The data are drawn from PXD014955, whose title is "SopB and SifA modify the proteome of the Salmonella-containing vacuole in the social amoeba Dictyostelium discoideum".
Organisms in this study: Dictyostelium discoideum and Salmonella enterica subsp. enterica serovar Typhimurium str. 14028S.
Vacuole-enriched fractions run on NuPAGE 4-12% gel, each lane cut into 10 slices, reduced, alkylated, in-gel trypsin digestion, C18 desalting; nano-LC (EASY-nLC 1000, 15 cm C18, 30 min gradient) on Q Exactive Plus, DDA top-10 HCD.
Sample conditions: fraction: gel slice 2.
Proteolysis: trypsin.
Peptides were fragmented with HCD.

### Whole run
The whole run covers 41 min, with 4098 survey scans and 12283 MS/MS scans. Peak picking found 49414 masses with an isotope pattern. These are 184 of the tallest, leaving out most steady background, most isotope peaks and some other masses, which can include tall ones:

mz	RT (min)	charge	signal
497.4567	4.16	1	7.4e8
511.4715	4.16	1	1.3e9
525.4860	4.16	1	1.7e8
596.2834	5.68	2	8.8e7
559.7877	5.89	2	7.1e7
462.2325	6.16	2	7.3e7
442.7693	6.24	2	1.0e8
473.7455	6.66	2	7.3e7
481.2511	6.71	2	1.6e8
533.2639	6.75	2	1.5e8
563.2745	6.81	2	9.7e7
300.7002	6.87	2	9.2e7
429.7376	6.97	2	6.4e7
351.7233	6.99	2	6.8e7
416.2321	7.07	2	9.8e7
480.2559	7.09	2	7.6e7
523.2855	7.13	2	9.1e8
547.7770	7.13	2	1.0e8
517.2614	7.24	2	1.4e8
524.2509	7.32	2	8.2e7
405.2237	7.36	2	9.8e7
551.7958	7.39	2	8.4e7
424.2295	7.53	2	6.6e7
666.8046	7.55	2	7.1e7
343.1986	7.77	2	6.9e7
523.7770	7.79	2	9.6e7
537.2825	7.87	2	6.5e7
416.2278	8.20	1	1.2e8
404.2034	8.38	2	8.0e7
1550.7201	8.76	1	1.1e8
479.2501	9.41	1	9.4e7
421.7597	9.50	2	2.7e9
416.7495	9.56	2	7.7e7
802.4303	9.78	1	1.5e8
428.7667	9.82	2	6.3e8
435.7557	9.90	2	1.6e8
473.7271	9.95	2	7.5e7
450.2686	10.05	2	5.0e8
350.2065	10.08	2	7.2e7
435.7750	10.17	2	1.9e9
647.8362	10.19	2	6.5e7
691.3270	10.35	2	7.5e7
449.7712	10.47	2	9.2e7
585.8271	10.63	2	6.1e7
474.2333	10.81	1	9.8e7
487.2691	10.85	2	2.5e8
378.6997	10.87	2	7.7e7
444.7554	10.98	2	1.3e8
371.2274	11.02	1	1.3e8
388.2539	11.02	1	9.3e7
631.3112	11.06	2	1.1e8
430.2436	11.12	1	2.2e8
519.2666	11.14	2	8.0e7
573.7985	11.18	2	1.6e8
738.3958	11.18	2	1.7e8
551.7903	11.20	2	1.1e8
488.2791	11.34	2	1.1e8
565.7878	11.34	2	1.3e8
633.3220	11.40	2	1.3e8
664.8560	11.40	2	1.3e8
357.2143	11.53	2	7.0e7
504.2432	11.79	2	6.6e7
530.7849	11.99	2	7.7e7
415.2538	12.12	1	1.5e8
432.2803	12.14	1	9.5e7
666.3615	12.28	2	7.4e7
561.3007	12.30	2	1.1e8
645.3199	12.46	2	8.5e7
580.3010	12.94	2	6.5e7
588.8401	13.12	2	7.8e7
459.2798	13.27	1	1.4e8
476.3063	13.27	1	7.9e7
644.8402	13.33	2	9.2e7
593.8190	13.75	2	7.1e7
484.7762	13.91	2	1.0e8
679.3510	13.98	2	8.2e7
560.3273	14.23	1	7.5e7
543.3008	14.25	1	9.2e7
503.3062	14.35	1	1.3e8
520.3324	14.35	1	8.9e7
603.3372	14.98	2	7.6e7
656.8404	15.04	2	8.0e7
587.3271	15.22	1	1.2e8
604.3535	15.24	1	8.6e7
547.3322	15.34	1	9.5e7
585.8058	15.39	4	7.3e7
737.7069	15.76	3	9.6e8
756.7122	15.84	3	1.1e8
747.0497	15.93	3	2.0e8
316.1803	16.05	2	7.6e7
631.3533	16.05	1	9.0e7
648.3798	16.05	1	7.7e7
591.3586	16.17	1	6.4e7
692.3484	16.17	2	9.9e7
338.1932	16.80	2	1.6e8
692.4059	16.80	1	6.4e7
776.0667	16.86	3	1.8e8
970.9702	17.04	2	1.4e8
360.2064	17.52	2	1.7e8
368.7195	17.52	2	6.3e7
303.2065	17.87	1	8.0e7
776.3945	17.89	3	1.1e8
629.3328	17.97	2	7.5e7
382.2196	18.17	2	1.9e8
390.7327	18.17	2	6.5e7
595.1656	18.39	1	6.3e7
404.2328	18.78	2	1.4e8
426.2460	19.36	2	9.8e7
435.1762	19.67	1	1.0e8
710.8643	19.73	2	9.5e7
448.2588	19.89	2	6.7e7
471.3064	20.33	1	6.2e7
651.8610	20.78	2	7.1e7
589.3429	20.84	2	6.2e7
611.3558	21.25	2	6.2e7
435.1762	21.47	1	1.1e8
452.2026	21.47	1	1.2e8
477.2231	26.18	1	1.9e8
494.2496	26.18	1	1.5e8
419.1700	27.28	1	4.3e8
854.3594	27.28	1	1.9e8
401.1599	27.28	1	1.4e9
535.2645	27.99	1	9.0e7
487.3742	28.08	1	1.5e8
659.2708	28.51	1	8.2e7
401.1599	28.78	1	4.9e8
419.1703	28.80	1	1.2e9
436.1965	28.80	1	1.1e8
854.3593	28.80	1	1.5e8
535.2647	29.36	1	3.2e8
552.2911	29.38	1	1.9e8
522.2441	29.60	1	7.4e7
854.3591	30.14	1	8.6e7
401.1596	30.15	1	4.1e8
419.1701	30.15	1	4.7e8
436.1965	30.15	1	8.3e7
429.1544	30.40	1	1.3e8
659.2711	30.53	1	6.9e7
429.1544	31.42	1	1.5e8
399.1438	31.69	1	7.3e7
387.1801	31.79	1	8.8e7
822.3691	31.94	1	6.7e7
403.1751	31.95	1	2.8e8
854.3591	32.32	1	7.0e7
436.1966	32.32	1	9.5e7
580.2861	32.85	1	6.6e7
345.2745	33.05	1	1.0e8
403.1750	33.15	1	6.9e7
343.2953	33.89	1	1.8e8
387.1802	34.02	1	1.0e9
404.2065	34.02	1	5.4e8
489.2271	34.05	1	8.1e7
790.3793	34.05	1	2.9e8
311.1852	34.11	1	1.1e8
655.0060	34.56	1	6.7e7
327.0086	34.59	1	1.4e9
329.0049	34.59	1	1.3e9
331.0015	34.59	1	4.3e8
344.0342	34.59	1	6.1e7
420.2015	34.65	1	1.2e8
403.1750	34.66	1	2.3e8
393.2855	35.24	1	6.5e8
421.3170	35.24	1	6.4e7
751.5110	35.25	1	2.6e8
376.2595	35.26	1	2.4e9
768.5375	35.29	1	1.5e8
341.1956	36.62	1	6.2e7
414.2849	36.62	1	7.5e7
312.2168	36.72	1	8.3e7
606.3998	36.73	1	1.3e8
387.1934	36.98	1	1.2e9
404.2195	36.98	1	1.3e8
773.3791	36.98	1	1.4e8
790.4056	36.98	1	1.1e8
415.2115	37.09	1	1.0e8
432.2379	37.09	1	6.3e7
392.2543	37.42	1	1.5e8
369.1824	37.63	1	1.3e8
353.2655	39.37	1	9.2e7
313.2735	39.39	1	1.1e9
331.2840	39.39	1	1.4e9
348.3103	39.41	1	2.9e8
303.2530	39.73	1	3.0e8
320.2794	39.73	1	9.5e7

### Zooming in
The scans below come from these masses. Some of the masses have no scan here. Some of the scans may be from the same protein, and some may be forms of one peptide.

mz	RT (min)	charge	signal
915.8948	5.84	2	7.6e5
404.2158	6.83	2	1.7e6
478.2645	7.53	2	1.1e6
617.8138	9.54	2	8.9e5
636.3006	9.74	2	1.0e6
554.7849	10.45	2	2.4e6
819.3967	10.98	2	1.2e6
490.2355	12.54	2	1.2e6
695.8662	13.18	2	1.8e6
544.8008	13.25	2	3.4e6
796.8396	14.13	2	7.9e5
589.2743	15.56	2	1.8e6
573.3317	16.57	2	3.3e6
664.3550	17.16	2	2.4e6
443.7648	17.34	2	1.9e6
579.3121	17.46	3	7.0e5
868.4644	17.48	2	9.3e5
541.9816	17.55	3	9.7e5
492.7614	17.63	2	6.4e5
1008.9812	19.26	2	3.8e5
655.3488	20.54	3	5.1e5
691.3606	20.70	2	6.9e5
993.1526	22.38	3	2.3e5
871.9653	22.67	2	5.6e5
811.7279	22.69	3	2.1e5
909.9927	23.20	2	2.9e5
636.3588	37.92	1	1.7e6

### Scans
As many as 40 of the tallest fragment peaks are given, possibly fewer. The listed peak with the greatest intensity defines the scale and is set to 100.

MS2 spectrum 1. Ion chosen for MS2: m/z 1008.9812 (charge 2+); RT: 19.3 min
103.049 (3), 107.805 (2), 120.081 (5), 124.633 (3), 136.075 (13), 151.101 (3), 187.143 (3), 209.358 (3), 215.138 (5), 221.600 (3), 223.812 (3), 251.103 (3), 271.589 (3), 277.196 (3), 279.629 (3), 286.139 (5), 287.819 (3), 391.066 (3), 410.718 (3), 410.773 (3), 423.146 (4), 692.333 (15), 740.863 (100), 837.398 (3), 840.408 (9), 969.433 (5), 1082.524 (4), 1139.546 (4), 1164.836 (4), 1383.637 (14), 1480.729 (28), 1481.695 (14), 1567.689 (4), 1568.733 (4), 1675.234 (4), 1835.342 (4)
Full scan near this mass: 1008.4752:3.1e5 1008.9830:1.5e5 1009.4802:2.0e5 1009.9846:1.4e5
Fragment matches: imm F (120.081) | imm Y (136.075) | int. IT-CO (187.143) | int. IT (215.138) | int. YS (251.103) | b3 (286.139) | y12++ (692.333) | y13++ (740.863) | y7 (840.408) | y8 (969.433) | y9 (1082.524) | y10 (1139.546) | y13 (1480.729)
Best hit: GDIYSPPFGLEC[Carbamidomethyl]AGYITR with an M+1 precursor 90%
From: Probable polyketide synthase 16 (pks16, Q869W9) (or a close relative)

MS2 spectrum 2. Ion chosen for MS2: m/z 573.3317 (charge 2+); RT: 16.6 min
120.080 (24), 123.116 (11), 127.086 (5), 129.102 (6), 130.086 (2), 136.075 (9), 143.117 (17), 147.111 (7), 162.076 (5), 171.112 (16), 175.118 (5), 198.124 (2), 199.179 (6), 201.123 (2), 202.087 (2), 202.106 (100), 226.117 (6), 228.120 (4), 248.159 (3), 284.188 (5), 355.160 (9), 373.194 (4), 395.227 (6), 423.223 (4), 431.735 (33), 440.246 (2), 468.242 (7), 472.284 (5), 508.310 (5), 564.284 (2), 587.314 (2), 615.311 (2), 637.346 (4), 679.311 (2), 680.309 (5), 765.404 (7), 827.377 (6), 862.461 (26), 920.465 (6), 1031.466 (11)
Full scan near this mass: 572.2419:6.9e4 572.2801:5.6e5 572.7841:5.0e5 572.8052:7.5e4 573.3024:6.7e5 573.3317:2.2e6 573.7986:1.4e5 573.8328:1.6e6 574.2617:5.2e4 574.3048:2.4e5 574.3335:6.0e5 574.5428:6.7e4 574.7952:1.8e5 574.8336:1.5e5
Fragment matches: imm F (120.080) | y1-H2O (129.102) | y1-NH3 (130.086) | a2 (143.117) | y1 (147.111) | b2 (171.112) | int. PQ-CO (198.124) | int. PQ (226.117) | y2 (248.159) | int. PQE (355.160) | y3 (395.227) | y7-NH3++ (423.223) | y7++ (431.735) | int. LPQE (468.242) | y4 (508.310) | int. PQEIF (615.311) | y5 (637.346) | y6 (765.404) | y7 (862.461)
Best hit: GLLPQEIFTK 99%
From: Probable polyketide synthase 16 (pks16, Q869W9)

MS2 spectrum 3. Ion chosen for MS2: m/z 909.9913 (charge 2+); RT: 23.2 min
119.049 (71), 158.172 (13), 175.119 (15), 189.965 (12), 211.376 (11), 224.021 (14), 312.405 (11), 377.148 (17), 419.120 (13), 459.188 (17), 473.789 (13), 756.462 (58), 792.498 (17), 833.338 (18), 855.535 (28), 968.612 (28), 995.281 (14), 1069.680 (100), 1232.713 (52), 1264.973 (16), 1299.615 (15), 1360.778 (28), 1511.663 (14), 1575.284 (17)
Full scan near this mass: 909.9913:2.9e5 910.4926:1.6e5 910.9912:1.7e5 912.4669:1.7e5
Fragment matches: y1 (175.119) | b4 (459.188) | y6 (756.462) | b7-H2O (833.338) | y7 (855.535) | y8 (968.612) | y9 (1069.680) | y10 (1232.713) | y11 (1360.778)
Best hit: [Gln->pyro-Glu]-QVTM[Oxidation]QYTLVNQILLR 99%
From: Probable polyketide synthase 16 (pks16, Q869W9) (or a close relative)

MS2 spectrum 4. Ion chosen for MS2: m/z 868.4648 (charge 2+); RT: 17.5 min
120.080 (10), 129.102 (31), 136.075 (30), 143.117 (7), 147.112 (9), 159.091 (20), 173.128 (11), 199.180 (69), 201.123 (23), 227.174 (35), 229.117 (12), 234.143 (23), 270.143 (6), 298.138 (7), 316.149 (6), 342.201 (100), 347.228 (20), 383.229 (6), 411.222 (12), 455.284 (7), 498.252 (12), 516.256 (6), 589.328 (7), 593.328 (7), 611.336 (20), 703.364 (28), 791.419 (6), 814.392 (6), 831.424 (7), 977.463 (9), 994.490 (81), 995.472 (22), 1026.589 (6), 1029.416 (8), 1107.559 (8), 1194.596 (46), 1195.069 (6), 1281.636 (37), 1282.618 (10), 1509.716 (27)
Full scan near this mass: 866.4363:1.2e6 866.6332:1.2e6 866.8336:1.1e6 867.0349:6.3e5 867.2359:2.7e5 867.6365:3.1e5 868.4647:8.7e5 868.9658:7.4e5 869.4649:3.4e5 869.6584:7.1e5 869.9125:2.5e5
Fragment matches: y1-H2O (129.102) | imm Y (136.075) | y1 (147.112) | int. LS-CO (173.128) | a2 (199.180) | int. LS (201.123) | b2 (227.174) | int. ID (229.117) | y2 (234.143) | int. DLS-H2O (298.138) | int. DLS (316.149) | b3 (342.201) | y3 (347.228) | b4 (455.284) | y5 (589.328) | b6-H2O (611.336) | y6 (703.364) | y7-NH3 (814.392) | y7 (831.424) | y8-NH3 (977.463) | y8 (994.490) | y9 (1107.559) | y10 (1194.596) | y11 (1281.636)
Best hit: IIDLSSIYQNNQLSK 99%
From: Probable polyketide synthase 16 (pks16, Q869W9)

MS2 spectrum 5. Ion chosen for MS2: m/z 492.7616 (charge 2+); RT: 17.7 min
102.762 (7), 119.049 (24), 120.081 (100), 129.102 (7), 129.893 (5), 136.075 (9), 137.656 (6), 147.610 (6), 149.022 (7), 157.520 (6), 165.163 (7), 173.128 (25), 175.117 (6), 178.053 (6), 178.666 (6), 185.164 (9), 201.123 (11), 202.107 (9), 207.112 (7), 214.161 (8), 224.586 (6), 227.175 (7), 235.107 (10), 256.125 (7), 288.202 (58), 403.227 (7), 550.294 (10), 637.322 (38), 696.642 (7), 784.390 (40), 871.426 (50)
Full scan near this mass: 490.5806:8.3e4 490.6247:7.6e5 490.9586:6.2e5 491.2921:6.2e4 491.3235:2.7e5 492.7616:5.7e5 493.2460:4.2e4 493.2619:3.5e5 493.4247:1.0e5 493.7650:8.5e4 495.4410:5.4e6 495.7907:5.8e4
Fragment matches: imm F (120.081) | a2 (173.128) | y1 (175.117) | b2 (201.123) | int. SF-CO (207.112) | int. SF (235.107) | y2 (288.202) | y3 (403.227) | y4 (550.294) | y5 (637.322) | y6 (784.390) | y7 (871.426)
Best hit: LSFSFDLR 99%
From: Probable polyketide synthase 16 (pks16, Q869W9) (or a close relative)

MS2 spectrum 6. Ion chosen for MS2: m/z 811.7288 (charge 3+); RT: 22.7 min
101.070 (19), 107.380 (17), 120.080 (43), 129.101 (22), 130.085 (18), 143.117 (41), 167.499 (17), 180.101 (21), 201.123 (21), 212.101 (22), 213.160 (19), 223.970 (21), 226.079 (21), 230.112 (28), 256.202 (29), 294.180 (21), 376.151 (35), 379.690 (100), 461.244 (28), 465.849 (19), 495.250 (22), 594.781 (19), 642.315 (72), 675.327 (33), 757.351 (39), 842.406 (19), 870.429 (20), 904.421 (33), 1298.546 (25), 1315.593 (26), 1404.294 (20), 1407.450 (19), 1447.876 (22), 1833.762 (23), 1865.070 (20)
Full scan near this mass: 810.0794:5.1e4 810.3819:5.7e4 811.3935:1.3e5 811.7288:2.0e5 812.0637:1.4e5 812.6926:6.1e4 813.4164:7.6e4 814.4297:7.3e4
Fragment matches: imm Q (101.070) | imm F (120.080) | y1-H2O (129.101) | y1-NH3 (130.085) | y2 (294.180) | b3 (376.151) | y4 (495.250) | y5 (642.315) | b6 (675.327) | y6 (757.351) | y7 (870.429) | b8 (904.421) | y11-NH3 (1298.546) | y11 (1315.593)
Best hit: IM[Oxidation]DLSVTQLVENDSLDFSNFK with an M+2 precursor 85%
From: Probable polyketide synthase 16 (pks16, Q869W9) (or a close relative)

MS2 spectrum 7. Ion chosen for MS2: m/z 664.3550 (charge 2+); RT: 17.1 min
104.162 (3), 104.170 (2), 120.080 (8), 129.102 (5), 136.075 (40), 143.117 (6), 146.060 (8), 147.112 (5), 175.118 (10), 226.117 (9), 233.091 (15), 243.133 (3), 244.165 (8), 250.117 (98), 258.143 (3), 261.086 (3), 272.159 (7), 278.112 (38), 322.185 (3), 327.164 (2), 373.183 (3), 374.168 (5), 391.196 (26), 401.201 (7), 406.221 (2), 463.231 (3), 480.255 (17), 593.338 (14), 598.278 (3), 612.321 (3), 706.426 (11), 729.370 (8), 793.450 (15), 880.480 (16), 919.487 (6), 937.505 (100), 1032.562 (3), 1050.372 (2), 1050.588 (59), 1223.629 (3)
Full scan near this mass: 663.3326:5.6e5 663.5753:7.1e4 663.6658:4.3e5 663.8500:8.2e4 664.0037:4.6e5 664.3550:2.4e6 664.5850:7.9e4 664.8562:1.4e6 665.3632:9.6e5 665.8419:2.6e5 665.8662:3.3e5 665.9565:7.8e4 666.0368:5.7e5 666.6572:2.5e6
Fragment matches: imm F (120.080) | imm Y (136.075) | y1 (175.118) | a2 (250.117) | int. LGS (258.143) | b2-NH3 (261.086) | int. IGT (272.159) | b2 (278.112) | y2 (322.185) | b3-H2O (373.183) | b3-NH3 (374.168) | b3 (391.196) | y4-NH3 (463.231) | y4 (480.255) | y5 (593.338) | y6 (706.426) | y7 (793.450) | y8 (880.480) | y9-H2O (919.487) | y9 (937.505) | y10 (1050.588)
Best hit: NYLGSSLIGTFR 99%
From: Probable polyketide synthase 16 (pks16, Q869W9) (or a close relative)

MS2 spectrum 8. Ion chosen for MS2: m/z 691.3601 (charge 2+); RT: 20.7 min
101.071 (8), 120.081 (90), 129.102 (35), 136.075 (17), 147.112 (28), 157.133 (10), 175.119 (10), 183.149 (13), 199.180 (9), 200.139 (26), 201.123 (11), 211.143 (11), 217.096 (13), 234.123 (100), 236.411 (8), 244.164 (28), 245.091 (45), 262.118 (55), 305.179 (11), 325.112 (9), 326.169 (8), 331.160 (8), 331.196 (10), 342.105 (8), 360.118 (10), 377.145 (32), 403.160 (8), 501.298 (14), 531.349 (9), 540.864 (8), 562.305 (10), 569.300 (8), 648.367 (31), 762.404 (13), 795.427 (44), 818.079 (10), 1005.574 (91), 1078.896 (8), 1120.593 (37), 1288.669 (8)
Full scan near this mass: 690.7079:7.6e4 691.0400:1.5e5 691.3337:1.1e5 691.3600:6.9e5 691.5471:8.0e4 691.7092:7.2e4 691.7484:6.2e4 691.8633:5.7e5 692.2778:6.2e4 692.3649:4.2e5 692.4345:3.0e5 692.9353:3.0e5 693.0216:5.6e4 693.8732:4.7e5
Fragment matches: imm F (120.081) | y1-H2O (129.102) | y1 (147.112) | int. PL-CO (183.149) | int. IS (201.123) | int. PL (211.143) | a2 (234.123) | y2 (244.164) | b2-NH3 (245.091) | b2 (262.118) | int. DPL (326.169) | y3 (331.196) | b3-NH3 (360.118) | b3 (377.145) | y5 (501.298) | y6 (648.367) | y7 (795.427) | y9 (1005.574) | y10 (1120.593)
Best hit: NFDPLFFGISPK 99%
From: Probable polyketide synthase 16 (pks16, Q869W9) (or a close relative)

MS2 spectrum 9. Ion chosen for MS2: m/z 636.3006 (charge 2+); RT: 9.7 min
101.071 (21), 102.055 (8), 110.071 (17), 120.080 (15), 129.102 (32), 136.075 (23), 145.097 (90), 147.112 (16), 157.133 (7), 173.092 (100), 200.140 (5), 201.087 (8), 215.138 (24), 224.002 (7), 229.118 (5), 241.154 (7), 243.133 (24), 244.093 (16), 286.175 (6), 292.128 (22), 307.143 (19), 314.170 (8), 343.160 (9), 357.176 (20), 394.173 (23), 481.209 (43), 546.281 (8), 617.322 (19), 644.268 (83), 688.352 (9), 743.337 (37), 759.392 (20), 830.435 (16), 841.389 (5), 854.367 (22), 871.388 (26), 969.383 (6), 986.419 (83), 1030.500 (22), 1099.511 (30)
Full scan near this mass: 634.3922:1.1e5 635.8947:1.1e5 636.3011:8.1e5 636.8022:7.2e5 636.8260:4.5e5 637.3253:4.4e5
Fragment matches: imm Q (101.071) | y1-H2O (129.102) | imm Y (136.075) | a2 (145.097) | y1 (147.112) | b2 (173.092) | int. ID (229.118) | int. DQ (244.093) | b3 (286.175) | y2 (307.143) | int. DQV (343.160) | int. IDQ (357.176) | y3 (394.173) | y4 (481.209) | y5 (644.268) | y6 (743.337) | y7-NH3 (854.367) | y7 (871.388) | y8 (986.419) | y9 (1099.511)
Best hit: TAIDQVYSSC[Carbamidomethyl]K 99%
From: Probable polyketide synthase 16 (pks16, Q869W9) (or a close relative)

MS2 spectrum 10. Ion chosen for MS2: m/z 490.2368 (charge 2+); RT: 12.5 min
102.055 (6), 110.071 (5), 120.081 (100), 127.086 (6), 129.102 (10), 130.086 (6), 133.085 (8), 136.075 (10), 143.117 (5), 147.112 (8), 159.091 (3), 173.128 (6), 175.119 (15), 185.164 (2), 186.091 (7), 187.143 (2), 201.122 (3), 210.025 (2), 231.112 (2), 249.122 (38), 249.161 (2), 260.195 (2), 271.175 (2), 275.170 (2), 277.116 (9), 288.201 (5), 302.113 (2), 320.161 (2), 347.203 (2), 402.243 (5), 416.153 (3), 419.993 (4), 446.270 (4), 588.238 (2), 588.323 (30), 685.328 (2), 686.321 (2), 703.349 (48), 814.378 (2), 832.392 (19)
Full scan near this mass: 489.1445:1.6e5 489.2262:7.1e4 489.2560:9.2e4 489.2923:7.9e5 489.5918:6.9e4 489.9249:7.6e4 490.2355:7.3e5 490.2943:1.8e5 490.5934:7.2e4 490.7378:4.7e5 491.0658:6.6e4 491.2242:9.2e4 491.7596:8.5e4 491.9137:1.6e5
Fragment matches: imm E (102.055) | imm F (120.081) | imm W (159.091) | y1 (175.119) | a2 (249.122) | y2-NH3 (271.175) | b2 (277.116) | y2 (288.201) | int. DW (302.113) | y3 (402.243) | int. DWN (416.153) | y4 (588.323) | y5-NH3 (686.321) | y5 (703.349) | y6-H2O (814.378) | y6 (832.392)
Best hit: FEDWNIR 99%
From: Probable polyketide synthase 16 (pks16, Q869W9) (or a close relative)

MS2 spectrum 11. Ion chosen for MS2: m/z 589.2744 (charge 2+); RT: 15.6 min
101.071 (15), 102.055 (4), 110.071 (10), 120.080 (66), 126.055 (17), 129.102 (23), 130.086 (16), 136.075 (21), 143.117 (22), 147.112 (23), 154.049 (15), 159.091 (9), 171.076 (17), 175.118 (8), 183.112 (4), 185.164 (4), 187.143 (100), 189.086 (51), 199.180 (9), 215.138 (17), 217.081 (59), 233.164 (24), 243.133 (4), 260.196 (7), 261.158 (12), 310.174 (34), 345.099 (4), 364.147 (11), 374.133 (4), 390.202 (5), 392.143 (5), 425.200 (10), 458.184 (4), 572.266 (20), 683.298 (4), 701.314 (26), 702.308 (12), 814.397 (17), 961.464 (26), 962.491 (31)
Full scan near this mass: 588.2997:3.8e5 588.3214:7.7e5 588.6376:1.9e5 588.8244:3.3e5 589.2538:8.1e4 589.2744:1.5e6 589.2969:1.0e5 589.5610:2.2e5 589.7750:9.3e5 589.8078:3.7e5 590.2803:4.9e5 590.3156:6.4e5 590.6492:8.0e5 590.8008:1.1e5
Fragment matches: imm E (102.055) | imm F (120.080) | y1-H2O (129.102) | y1-NH3 (130.086) | imm Y (136.075) | y1 (147.112) | a2 (189.086) | int. IE-CO (215.138) | b2 (217.081) | int. FI-CO (233.164) | int. IE (243.133) | int. FI (261.158) | y2 (310.174) | b3 (364.147) | int. EFD-H2O (374.133) | int. EFI (390.202) | int. EFD (392.143) | y3 (425.200) | y4 (572.266) | y5-H2O (683.298) | y5 (701.314) | y6 (814.397) | y7 (961.464)
Best hit: SEFIEFDYK 99%
From: Probable polyketide synthase 16 (pks16, Q869W9) (or a close relative)

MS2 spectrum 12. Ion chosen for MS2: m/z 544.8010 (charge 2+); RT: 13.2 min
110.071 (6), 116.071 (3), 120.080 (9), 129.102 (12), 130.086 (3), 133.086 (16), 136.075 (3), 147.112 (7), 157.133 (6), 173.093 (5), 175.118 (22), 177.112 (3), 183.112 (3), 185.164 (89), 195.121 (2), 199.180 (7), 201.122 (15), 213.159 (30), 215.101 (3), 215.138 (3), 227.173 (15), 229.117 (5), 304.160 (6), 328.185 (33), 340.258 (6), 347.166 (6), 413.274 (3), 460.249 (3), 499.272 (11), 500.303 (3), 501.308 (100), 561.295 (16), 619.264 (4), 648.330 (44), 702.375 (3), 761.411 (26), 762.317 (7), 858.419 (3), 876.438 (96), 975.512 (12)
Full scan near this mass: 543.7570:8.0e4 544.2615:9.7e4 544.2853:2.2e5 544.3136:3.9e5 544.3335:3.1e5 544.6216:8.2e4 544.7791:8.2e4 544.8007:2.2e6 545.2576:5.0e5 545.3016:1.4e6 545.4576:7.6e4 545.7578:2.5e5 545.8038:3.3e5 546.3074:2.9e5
Fragment matches: y1 (175.118) | int. LS-H2O (183.112) | a2 (185.164) | int. LS (201.122) | b2 (213.159) | int. VD (215.101) | int. TI (215.138) | int. DL (229.117) | b3 (328.185) | y3 (347.166) | y4 (460.249) | y5 (561.295) | y6 (648.330) | y7 (761.411) | y8 (876.438) | y9 (975.512)
Best hit: LVDLSTIGDR 99%
From: Probable polyketide synthase 16 (pks16, Q869W9) (or a close relative)

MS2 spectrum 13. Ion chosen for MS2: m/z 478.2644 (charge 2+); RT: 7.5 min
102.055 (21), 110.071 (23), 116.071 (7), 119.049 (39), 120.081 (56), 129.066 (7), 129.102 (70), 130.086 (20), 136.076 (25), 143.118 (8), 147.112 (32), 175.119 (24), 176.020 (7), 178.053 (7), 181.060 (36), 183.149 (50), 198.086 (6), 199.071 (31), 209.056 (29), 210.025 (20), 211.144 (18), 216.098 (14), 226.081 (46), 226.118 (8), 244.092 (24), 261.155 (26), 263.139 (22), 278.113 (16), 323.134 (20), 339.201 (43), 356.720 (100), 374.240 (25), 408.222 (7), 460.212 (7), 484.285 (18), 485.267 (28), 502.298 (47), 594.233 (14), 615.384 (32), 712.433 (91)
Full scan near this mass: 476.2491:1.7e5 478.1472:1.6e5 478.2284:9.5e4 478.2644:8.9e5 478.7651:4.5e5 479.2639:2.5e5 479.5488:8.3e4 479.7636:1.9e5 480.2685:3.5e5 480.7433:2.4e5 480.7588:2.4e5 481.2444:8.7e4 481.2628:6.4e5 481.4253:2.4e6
Fragment matches: a1 (102.055) | y1-H2O (129.102) | y1-NH3 (130.086) | y1 (147.112) | int. PI-CO (183.149) | int. PI (211.144) | a2 (216.098) | b2-H2O (226.081) | b2 (244.092) | y2 (261.155) | b3-H2O (323.134) | int. PIQ (339.201) | y6++ (356.720) | y3 (374.240) | y4-H2O (484.285) | y4-NH3 (485.267) | y4 (502.298) | y5 (615.384) | y6 (712.433)
Best hit: ENPIQLNK 99%
From: Probable polyketide synthase 16 (pks16, Q869W9) (or a close relative)

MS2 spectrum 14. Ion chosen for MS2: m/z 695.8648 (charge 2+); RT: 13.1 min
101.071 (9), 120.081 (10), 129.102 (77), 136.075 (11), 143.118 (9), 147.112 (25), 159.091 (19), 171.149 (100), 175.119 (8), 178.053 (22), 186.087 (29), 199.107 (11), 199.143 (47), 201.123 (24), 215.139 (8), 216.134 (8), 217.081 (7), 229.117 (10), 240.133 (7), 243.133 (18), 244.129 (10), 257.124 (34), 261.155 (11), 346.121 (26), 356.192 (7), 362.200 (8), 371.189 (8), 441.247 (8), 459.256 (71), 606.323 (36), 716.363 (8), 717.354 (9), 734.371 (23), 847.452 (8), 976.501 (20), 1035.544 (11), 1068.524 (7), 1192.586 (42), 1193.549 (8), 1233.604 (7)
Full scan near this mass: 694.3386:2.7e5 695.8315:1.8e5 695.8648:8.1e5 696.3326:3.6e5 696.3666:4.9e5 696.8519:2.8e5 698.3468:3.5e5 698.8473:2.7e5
Fragment matches: imm Q (101.071) | imm F (120.081) | y1-H2O (129.102) | y1 (147.112) | a2 (171.149) | int. PT (199.107) | b2 (199.143) | int. VT (201.123) | int. EI-CO (215.139) | int. TD (217.081) | int. EI (243.133) | y2-NH3 (244.129) | y2 (261.155) | int. TDE (346.121) | y3 (362.200) | int. EIQ (371.189) | y4-H2O (441.247) | y4 (459.256) | y5 (606.323) | y6-H2O (716.363) | y6-NH3 (717.354) | y6 (734.371) | y7 (847.452) | y8 (976.501) | y10 (1192.586)
Best hit: VVTDEIQFPTNK 99%
From: Probable polyketide synthase 16 (pks16, Q869W9)

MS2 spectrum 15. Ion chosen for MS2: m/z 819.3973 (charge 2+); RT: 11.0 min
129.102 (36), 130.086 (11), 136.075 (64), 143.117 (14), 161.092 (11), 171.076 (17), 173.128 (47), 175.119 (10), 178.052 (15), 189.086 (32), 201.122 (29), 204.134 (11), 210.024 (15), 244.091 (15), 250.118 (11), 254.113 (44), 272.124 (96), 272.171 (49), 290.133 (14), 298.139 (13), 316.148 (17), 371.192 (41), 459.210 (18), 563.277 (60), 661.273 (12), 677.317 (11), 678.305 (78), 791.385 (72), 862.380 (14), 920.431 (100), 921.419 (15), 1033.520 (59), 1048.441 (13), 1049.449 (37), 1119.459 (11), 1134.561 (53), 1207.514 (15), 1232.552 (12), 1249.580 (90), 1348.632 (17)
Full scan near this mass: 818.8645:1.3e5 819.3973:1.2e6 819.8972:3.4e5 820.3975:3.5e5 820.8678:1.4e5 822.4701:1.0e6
Fragment matches: y1-H2O (129.102) | y1-NH3 (130.086) | a2 (161.092) | b2-H2O (171.076) | int. TV-CO (173.128) | b2 (189.086) | int. TV (201.122) | b3-H2O (272.124) | b3 (290.133) | int. TVD-H2O (298.139) | int. TVD (316.148) | b4-H2O (371.192) | int. DTLE (459.210) | y5 (563.277) | y6-NH3 (661.273) | y6 (678.305) | y7 (791.385) | y8 (920.431) | y9 (1033.520) | y10 (1134.561) | y11-NH3 (1232.552) | y11 (1249.580)
Best hit: TSTVDTLEIDSNNTK 99%
From: Probable polyketide synthase 16 (pks16, Q869W9)

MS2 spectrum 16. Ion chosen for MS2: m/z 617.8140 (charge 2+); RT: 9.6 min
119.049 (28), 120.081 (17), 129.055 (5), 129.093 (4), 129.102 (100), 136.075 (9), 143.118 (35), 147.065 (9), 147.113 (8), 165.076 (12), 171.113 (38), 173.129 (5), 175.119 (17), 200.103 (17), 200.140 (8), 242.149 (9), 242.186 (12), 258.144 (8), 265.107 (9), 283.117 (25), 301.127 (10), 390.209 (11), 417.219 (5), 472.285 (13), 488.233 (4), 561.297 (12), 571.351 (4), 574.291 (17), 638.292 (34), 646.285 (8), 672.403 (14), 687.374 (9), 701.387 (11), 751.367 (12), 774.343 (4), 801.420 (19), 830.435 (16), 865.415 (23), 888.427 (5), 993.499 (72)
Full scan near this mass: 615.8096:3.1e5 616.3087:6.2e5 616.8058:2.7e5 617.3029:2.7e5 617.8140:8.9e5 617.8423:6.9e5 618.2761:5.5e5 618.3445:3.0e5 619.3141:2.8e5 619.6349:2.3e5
Fragment matches: a2 (143.118) | b2 (171.113) | y1 (175.119) | b3 (242.149) | y4 (390.209) | y9-H2O++ (488.233) | y6-CH4SO (574.291) | y6 (638.292) | y7-CH4SO (687.374) | y7 (751.367) | y8-CH4SO (801.420) | y8 (865.415)
Best hit: GLAQNLTM[Oxidation]GTGR 99%
From: Probable polyketide synthase 16 (pks16, Q869W9) (or a close relative)

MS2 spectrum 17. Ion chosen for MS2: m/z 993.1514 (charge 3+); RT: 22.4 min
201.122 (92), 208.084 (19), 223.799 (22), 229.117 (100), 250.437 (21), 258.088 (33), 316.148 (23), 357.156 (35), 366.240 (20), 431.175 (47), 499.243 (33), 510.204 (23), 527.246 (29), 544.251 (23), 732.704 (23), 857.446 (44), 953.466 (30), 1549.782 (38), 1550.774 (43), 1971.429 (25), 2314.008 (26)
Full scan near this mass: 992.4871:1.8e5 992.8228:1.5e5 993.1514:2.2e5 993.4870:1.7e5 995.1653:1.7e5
Fragment matches: a2 (201.122) | b2 (229.117) | int. PC[Carbamidomethyl] (258.088) | b3 (316.148) | int. VPC[Carbamidomethyl] (357.156) | b4 (431.175) | int. PESNV (527.246) | b5 (544.251) | y8 (857.446) | y17++ (953.466) | y14 (1549.782) | y14 isotope (1550.774)
Best hit: DLSDLPESNVPC[Carbamidomethyl]VPFFSTITGSQLSHK with an M+2 precursor 45%; alternatively DLSDLPESN[Deamidated]VPC[Carbamidomethyl]VPFFSTITGSQLSHK with an M+1 precursor 40%
From: Probable polyketide synthase 16 (pks16, Q869W9) (or a close relative)

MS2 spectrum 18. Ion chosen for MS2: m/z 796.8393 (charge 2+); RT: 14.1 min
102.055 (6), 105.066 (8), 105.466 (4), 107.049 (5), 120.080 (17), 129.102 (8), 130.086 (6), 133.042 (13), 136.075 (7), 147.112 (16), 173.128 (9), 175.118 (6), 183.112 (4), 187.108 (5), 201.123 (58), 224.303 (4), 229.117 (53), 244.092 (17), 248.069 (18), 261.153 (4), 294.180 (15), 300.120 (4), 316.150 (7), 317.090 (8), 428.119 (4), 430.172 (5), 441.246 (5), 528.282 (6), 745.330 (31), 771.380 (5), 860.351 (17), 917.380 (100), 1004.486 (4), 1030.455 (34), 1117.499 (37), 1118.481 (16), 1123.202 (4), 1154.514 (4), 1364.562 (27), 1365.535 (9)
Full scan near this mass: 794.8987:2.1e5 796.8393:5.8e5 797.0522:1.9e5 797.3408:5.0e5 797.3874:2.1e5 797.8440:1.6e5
Fragment matches: imm E (102.055) | imm F (120.080) | y1-H2O (129.102) | y1-NH3 (130.086) | imm C(cam) (133.042) | y1 (147.112) | a2 (201.123) | b2 (229.117) | int. SC[Carbamidomethyl] (248.069) | y2 (294.180) | b3 (316.150) | y3 (441.246) | y4 (528.282) | y6 (745.330) | y7 (860.351) | y8 (917.380) | y9 (1030.455) | y10 (1117.499) | y12 (1364.562)
Best hit: VESC[Carbamidomethyl]SIGDGC[Carbamidomethyl]SFFK 99%
From: Probable polyketide synthase 16 (pks16, Q869W9) (or a close relative)

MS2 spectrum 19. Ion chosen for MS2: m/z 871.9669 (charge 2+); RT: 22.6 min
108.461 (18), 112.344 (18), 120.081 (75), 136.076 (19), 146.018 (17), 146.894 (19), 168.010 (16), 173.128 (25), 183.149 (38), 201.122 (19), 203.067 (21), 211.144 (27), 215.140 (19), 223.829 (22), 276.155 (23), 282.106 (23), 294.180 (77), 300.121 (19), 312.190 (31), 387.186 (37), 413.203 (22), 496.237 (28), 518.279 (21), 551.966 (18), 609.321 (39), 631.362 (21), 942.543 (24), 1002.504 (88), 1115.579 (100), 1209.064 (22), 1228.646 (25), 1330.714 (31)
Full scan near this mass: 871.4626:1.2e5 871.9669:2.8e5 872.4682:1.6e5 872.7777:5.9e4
Fragment matches: int. PL-CO (183.149) | b2 (203.067) | int. PL (211.144) | int. LT (215.140) | y2 (276.155) | b3-H2O (282.106) | int. PLT-H2O (294.180) | b3 (300.121) | int. PLT (312.190) | y3-H2O (387.186) | b4 (413.203) | b5-H2O (496.237) | y4 (518.279) | b6-H2O (609.321) | y5 (631.362) | y8 (1002.504) | y9 (1115.579)
Best hit: DSPLTLIENQLIEEK with an M+1 precursor 99%
From: Probable polyketide synthase 16 (pks16, Q869W9) (or a close relative)

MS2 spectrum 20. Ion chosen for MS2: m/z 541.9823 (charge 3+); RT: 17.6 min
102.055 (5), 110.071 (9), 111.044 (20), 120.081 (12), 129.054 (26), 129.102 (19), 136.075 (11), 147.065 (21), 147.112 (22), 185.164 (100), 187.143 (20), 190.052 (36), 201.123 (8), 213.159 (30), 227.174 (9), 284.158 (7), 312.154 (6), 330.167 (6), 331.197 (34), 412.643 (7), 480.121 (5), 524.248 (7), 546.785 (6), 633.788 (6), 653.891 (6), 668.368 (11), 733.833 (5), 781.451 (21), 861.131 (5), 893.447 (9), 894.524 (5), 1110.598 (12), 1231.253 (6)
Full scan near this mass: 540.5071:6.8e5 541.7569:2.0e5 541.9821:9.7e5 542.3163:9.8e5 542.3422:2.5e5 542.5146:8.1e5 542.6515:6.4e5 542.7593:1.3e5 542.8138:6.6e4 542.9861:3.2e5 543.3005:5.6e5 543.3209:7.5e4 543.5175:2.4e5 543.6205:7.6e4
Fragment matches: imm E (102.055) | imm H (110.071) | y1-H2O (129.102) | y1 (147.112) | a2 (185.164) | int. IS (201.123) | b2 (213.159) | int. LL (227.174) | int. ISE-H2O (312.154) | int. ISE (330.167) | y3 (331.197) | y6 (668.368) | y7 (781.451) | y8 (894.524) | y10 (1110.598)
Best hit: VISTISELLSIHPSK 99%
From: Probable polyketide synthase 16 (pks16, Q869W9) (or a close relative)

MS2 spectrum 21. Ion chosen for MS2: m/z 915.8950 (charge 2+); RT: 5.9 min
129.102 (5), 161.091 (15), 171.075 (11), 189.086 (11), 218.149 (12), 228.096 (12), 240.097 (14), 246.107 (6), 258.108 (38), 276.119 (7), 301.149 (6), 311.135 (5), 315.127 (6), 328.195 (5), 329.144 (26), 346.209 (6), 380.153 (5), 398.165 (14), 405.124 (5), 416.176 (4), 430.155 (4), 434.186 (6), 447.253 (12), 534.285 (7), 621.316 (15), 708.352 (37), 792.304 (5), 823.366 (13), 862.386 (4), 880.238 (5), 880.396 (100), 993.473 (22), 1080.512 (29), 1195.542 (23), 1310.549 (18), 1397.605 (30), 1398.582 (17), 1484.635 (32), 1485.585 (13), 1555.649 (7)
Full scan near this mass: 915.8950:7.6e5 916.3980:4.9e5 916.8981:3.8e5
Fragment matches: y1-H2O (129.102) | a2 (161.091) | b2-H2O (171.075) | b2 (189.086) | y2 (218.149) | int. SSA-H2O (228.096) | int. SSA (246.107) | b3-H2O (258.108) | b3 (276.119) | int. TQA (301.149) | y3-H2O (328.195) | b4-H2O (329.144) | y3 (346.209) | int. SSDD (405.124) | b5-H2O (416.176) | b5 (434.186) | y4 (447.253) | y5 (534.285) | y6 (621.316) | y7 (708.352) | y8 (823.366) | y9-H2O (862.386) | y9 (880.396) | y10 (993.473) | y11 (1080.512) | y12 (1195.542) | y13 (1310.549) | y14 (1397.605) | y15 (1484.635) | b16 (1485.585) | y16 (1555.649)
Best hit: TSSASSDDSLGDSSSTQAK 99%
From: Probable polyketide synthase 16 (pks16, Q869W9)

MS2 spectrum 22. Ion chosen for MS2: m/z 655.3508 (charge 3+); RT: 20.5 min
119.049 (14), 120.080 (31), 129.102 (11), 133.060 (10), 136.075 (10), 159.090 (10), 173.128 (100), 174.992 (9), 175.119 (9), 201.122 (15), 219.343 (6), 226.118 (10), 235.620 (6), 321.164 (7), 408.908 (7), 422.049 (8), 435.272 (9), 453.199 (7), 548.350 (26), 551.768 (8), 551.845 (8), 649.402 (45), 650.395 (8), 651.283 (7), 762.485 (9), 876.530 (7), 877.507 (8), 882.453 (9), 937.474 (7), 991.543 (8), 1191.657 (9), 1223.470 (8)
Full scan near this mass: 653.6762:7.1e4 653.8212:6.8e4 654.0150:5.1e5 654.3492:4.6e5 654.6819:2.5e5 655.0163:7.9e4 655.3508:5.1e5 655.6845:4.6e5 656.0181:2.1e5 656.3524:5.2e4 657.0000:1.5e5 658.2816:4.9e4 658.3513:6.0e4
Fragment matches: imm F (120.080) | a2 (173.128) | y1 (175.119) | b2 (201.122) | b6-NH3++ (321.164) | y3 (435.272) | y4 (548.350) | y5 (649.402) | y6 (762.485) | y7 (876.530) | y15++ (882.453) | y8 (991.543) | y10 (1191.657)
Best hit: SIDVDKDSIDNLTLFLR 99%
From: Probable polyketide synthase 16 (pks16, Q869W9) (or a close relative)

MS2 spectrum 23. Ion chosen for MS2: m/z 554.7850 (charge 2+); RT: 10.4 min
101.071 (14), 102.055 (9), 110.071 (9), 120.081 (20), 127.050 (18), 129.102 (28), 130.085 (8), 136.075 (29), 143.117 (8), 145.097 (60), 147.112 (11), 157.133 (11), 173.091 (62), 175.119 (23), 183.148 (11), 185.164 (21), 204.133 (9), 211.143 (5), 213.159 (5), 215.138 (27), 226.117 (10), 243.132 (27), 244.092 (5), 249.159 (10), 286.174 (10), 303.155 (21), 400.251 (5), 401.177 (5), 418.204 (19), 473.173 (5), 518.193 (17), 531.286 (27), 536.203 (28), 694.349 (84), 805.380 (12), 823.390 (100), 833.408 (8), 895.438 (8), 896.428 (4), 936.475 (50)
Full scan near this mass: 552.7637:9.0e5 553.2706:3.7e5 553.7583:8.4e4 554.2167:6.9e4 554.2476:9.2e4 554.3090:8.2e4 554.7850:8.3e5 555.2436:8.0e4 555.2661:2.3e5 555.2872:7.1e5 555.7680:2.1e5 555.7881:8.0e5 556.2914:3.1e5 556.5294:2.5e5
Fragment matches: imm E (102.055) | imm Y (136.075) | a2 (145.097) | b2 (173.091) | y1 (175.119) | int. IE-CO (215.138) | int. IE (243.132) | int. NE (244.092) | b3 (286.174) | y3-NH3 (401.177) | y3 (418.204) | y4 (531.286) | y5 (694.349) | y6-H2O (805.380) | y6 (823.390) | y7 (936.475)
Best hit: TAIEYINER 99%
From: Probable polyketide synthase 16 (pks16, Q869W9) (or a close relative)

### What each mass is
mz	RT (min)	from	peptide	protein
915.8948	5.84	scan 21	TSSASSDDSLGDSSSTQAK	pks16
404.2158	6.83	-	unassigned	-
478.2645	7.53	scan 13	ENPIQLNK	pks16 (or a close relative)
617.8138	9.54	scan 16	GLAQNLTM[Oxidation]GTGR	pks16 (or a close relative)
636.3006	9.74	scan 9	TAIDQVYSSC[Carbamidomethyl]K	pks16 (or a close relative)
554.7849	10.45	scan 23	TAIEYINER	pks16 (or a close relative)
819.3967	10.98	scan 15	TSTVDTLEIDSNNTK	pks16
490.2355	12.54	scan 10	FEDWNIR	pks16 (or a close relative)
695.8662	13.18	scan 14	VVTDEIQFPTNK	pks16
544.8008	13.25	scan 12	LVDLSTIGDR	pks16 (or a close relative)
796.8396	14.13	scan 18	VESC[Carbamidomethyl]SIGDGC[Carbamidomethyl]SFFK	pks16 (or a close relative)
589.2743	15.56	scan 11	SEFIEFDYK	pks16 (or a close relative)
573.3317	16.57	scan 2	GLLPQEIFTK	pks16
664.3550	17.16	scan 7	NYLGSSLIGTFR	pks16 (or a close relative)
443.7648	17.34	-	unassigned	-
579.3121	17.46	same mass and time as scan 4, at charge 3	IIDLSSIYQNNQLSK	pks16
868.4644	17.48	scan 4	IIDLSSIYQNNQLSK	pks16
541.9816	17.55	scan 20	VISTISELLSIHPSK	pks16 (or a close relative)
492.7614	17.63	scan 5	LSFSFDLR	pks16 (or a close relative)
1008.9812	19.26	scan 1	GDIYSPPFGLEC[Carbamidomethyl]AGYITR with an M+1 precursor	pks16 (or a close relative)
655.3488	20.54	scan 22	SIDVDKDSIDNLTLFLR	pks16 (or a close relative)
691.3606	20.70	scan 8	NFDPLFFGISPK	pks16 (or a close relative)
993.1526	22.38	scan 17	DLSDLPESNVPC[Carbamidomethyl]VPFFSTITGSQLSHK with an M+2 precursor (uncertain)	pks16 (or a close relative)
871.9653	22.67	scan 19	DSPLTLIENQLIEEK with an M+1 precursor	pks16 (or a close relative)
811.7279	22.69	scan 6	IM[Oxidation]DLSVTQLVENDSLDFSNFK with an M+2 precursor	pks16 (or a close relative)
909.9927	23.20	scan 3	[Gln->pyro-Glu]-QVTM[Oxidation]QYTLVNQILLR	pks16 (or a close relative)
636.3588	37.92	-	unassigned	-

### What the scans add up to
- Scans 1, 2, 3, 4, 5, 6, 7, 8, 9, 10, 11, 12, 13, 14, 15, 16, 17, 18, 19, 20, 21, 22 and 23: 23 peptides of Probable polyketide synthase 16 (pks16, Q869W9). These scans cover residues 77-88, 162-169, 393-411, 667-678, 758-784, 1099-1112, 1234-1248, 1279-1302, 1451-1465, 1733-1747, 1767-1778, 1790-1816, 1892-1919, 2100-2120, 2172-2180, 2206-2213, 2306-2316 and 2496-2529 of its 2603 residues. 18 of the peptides could also come from a close relative.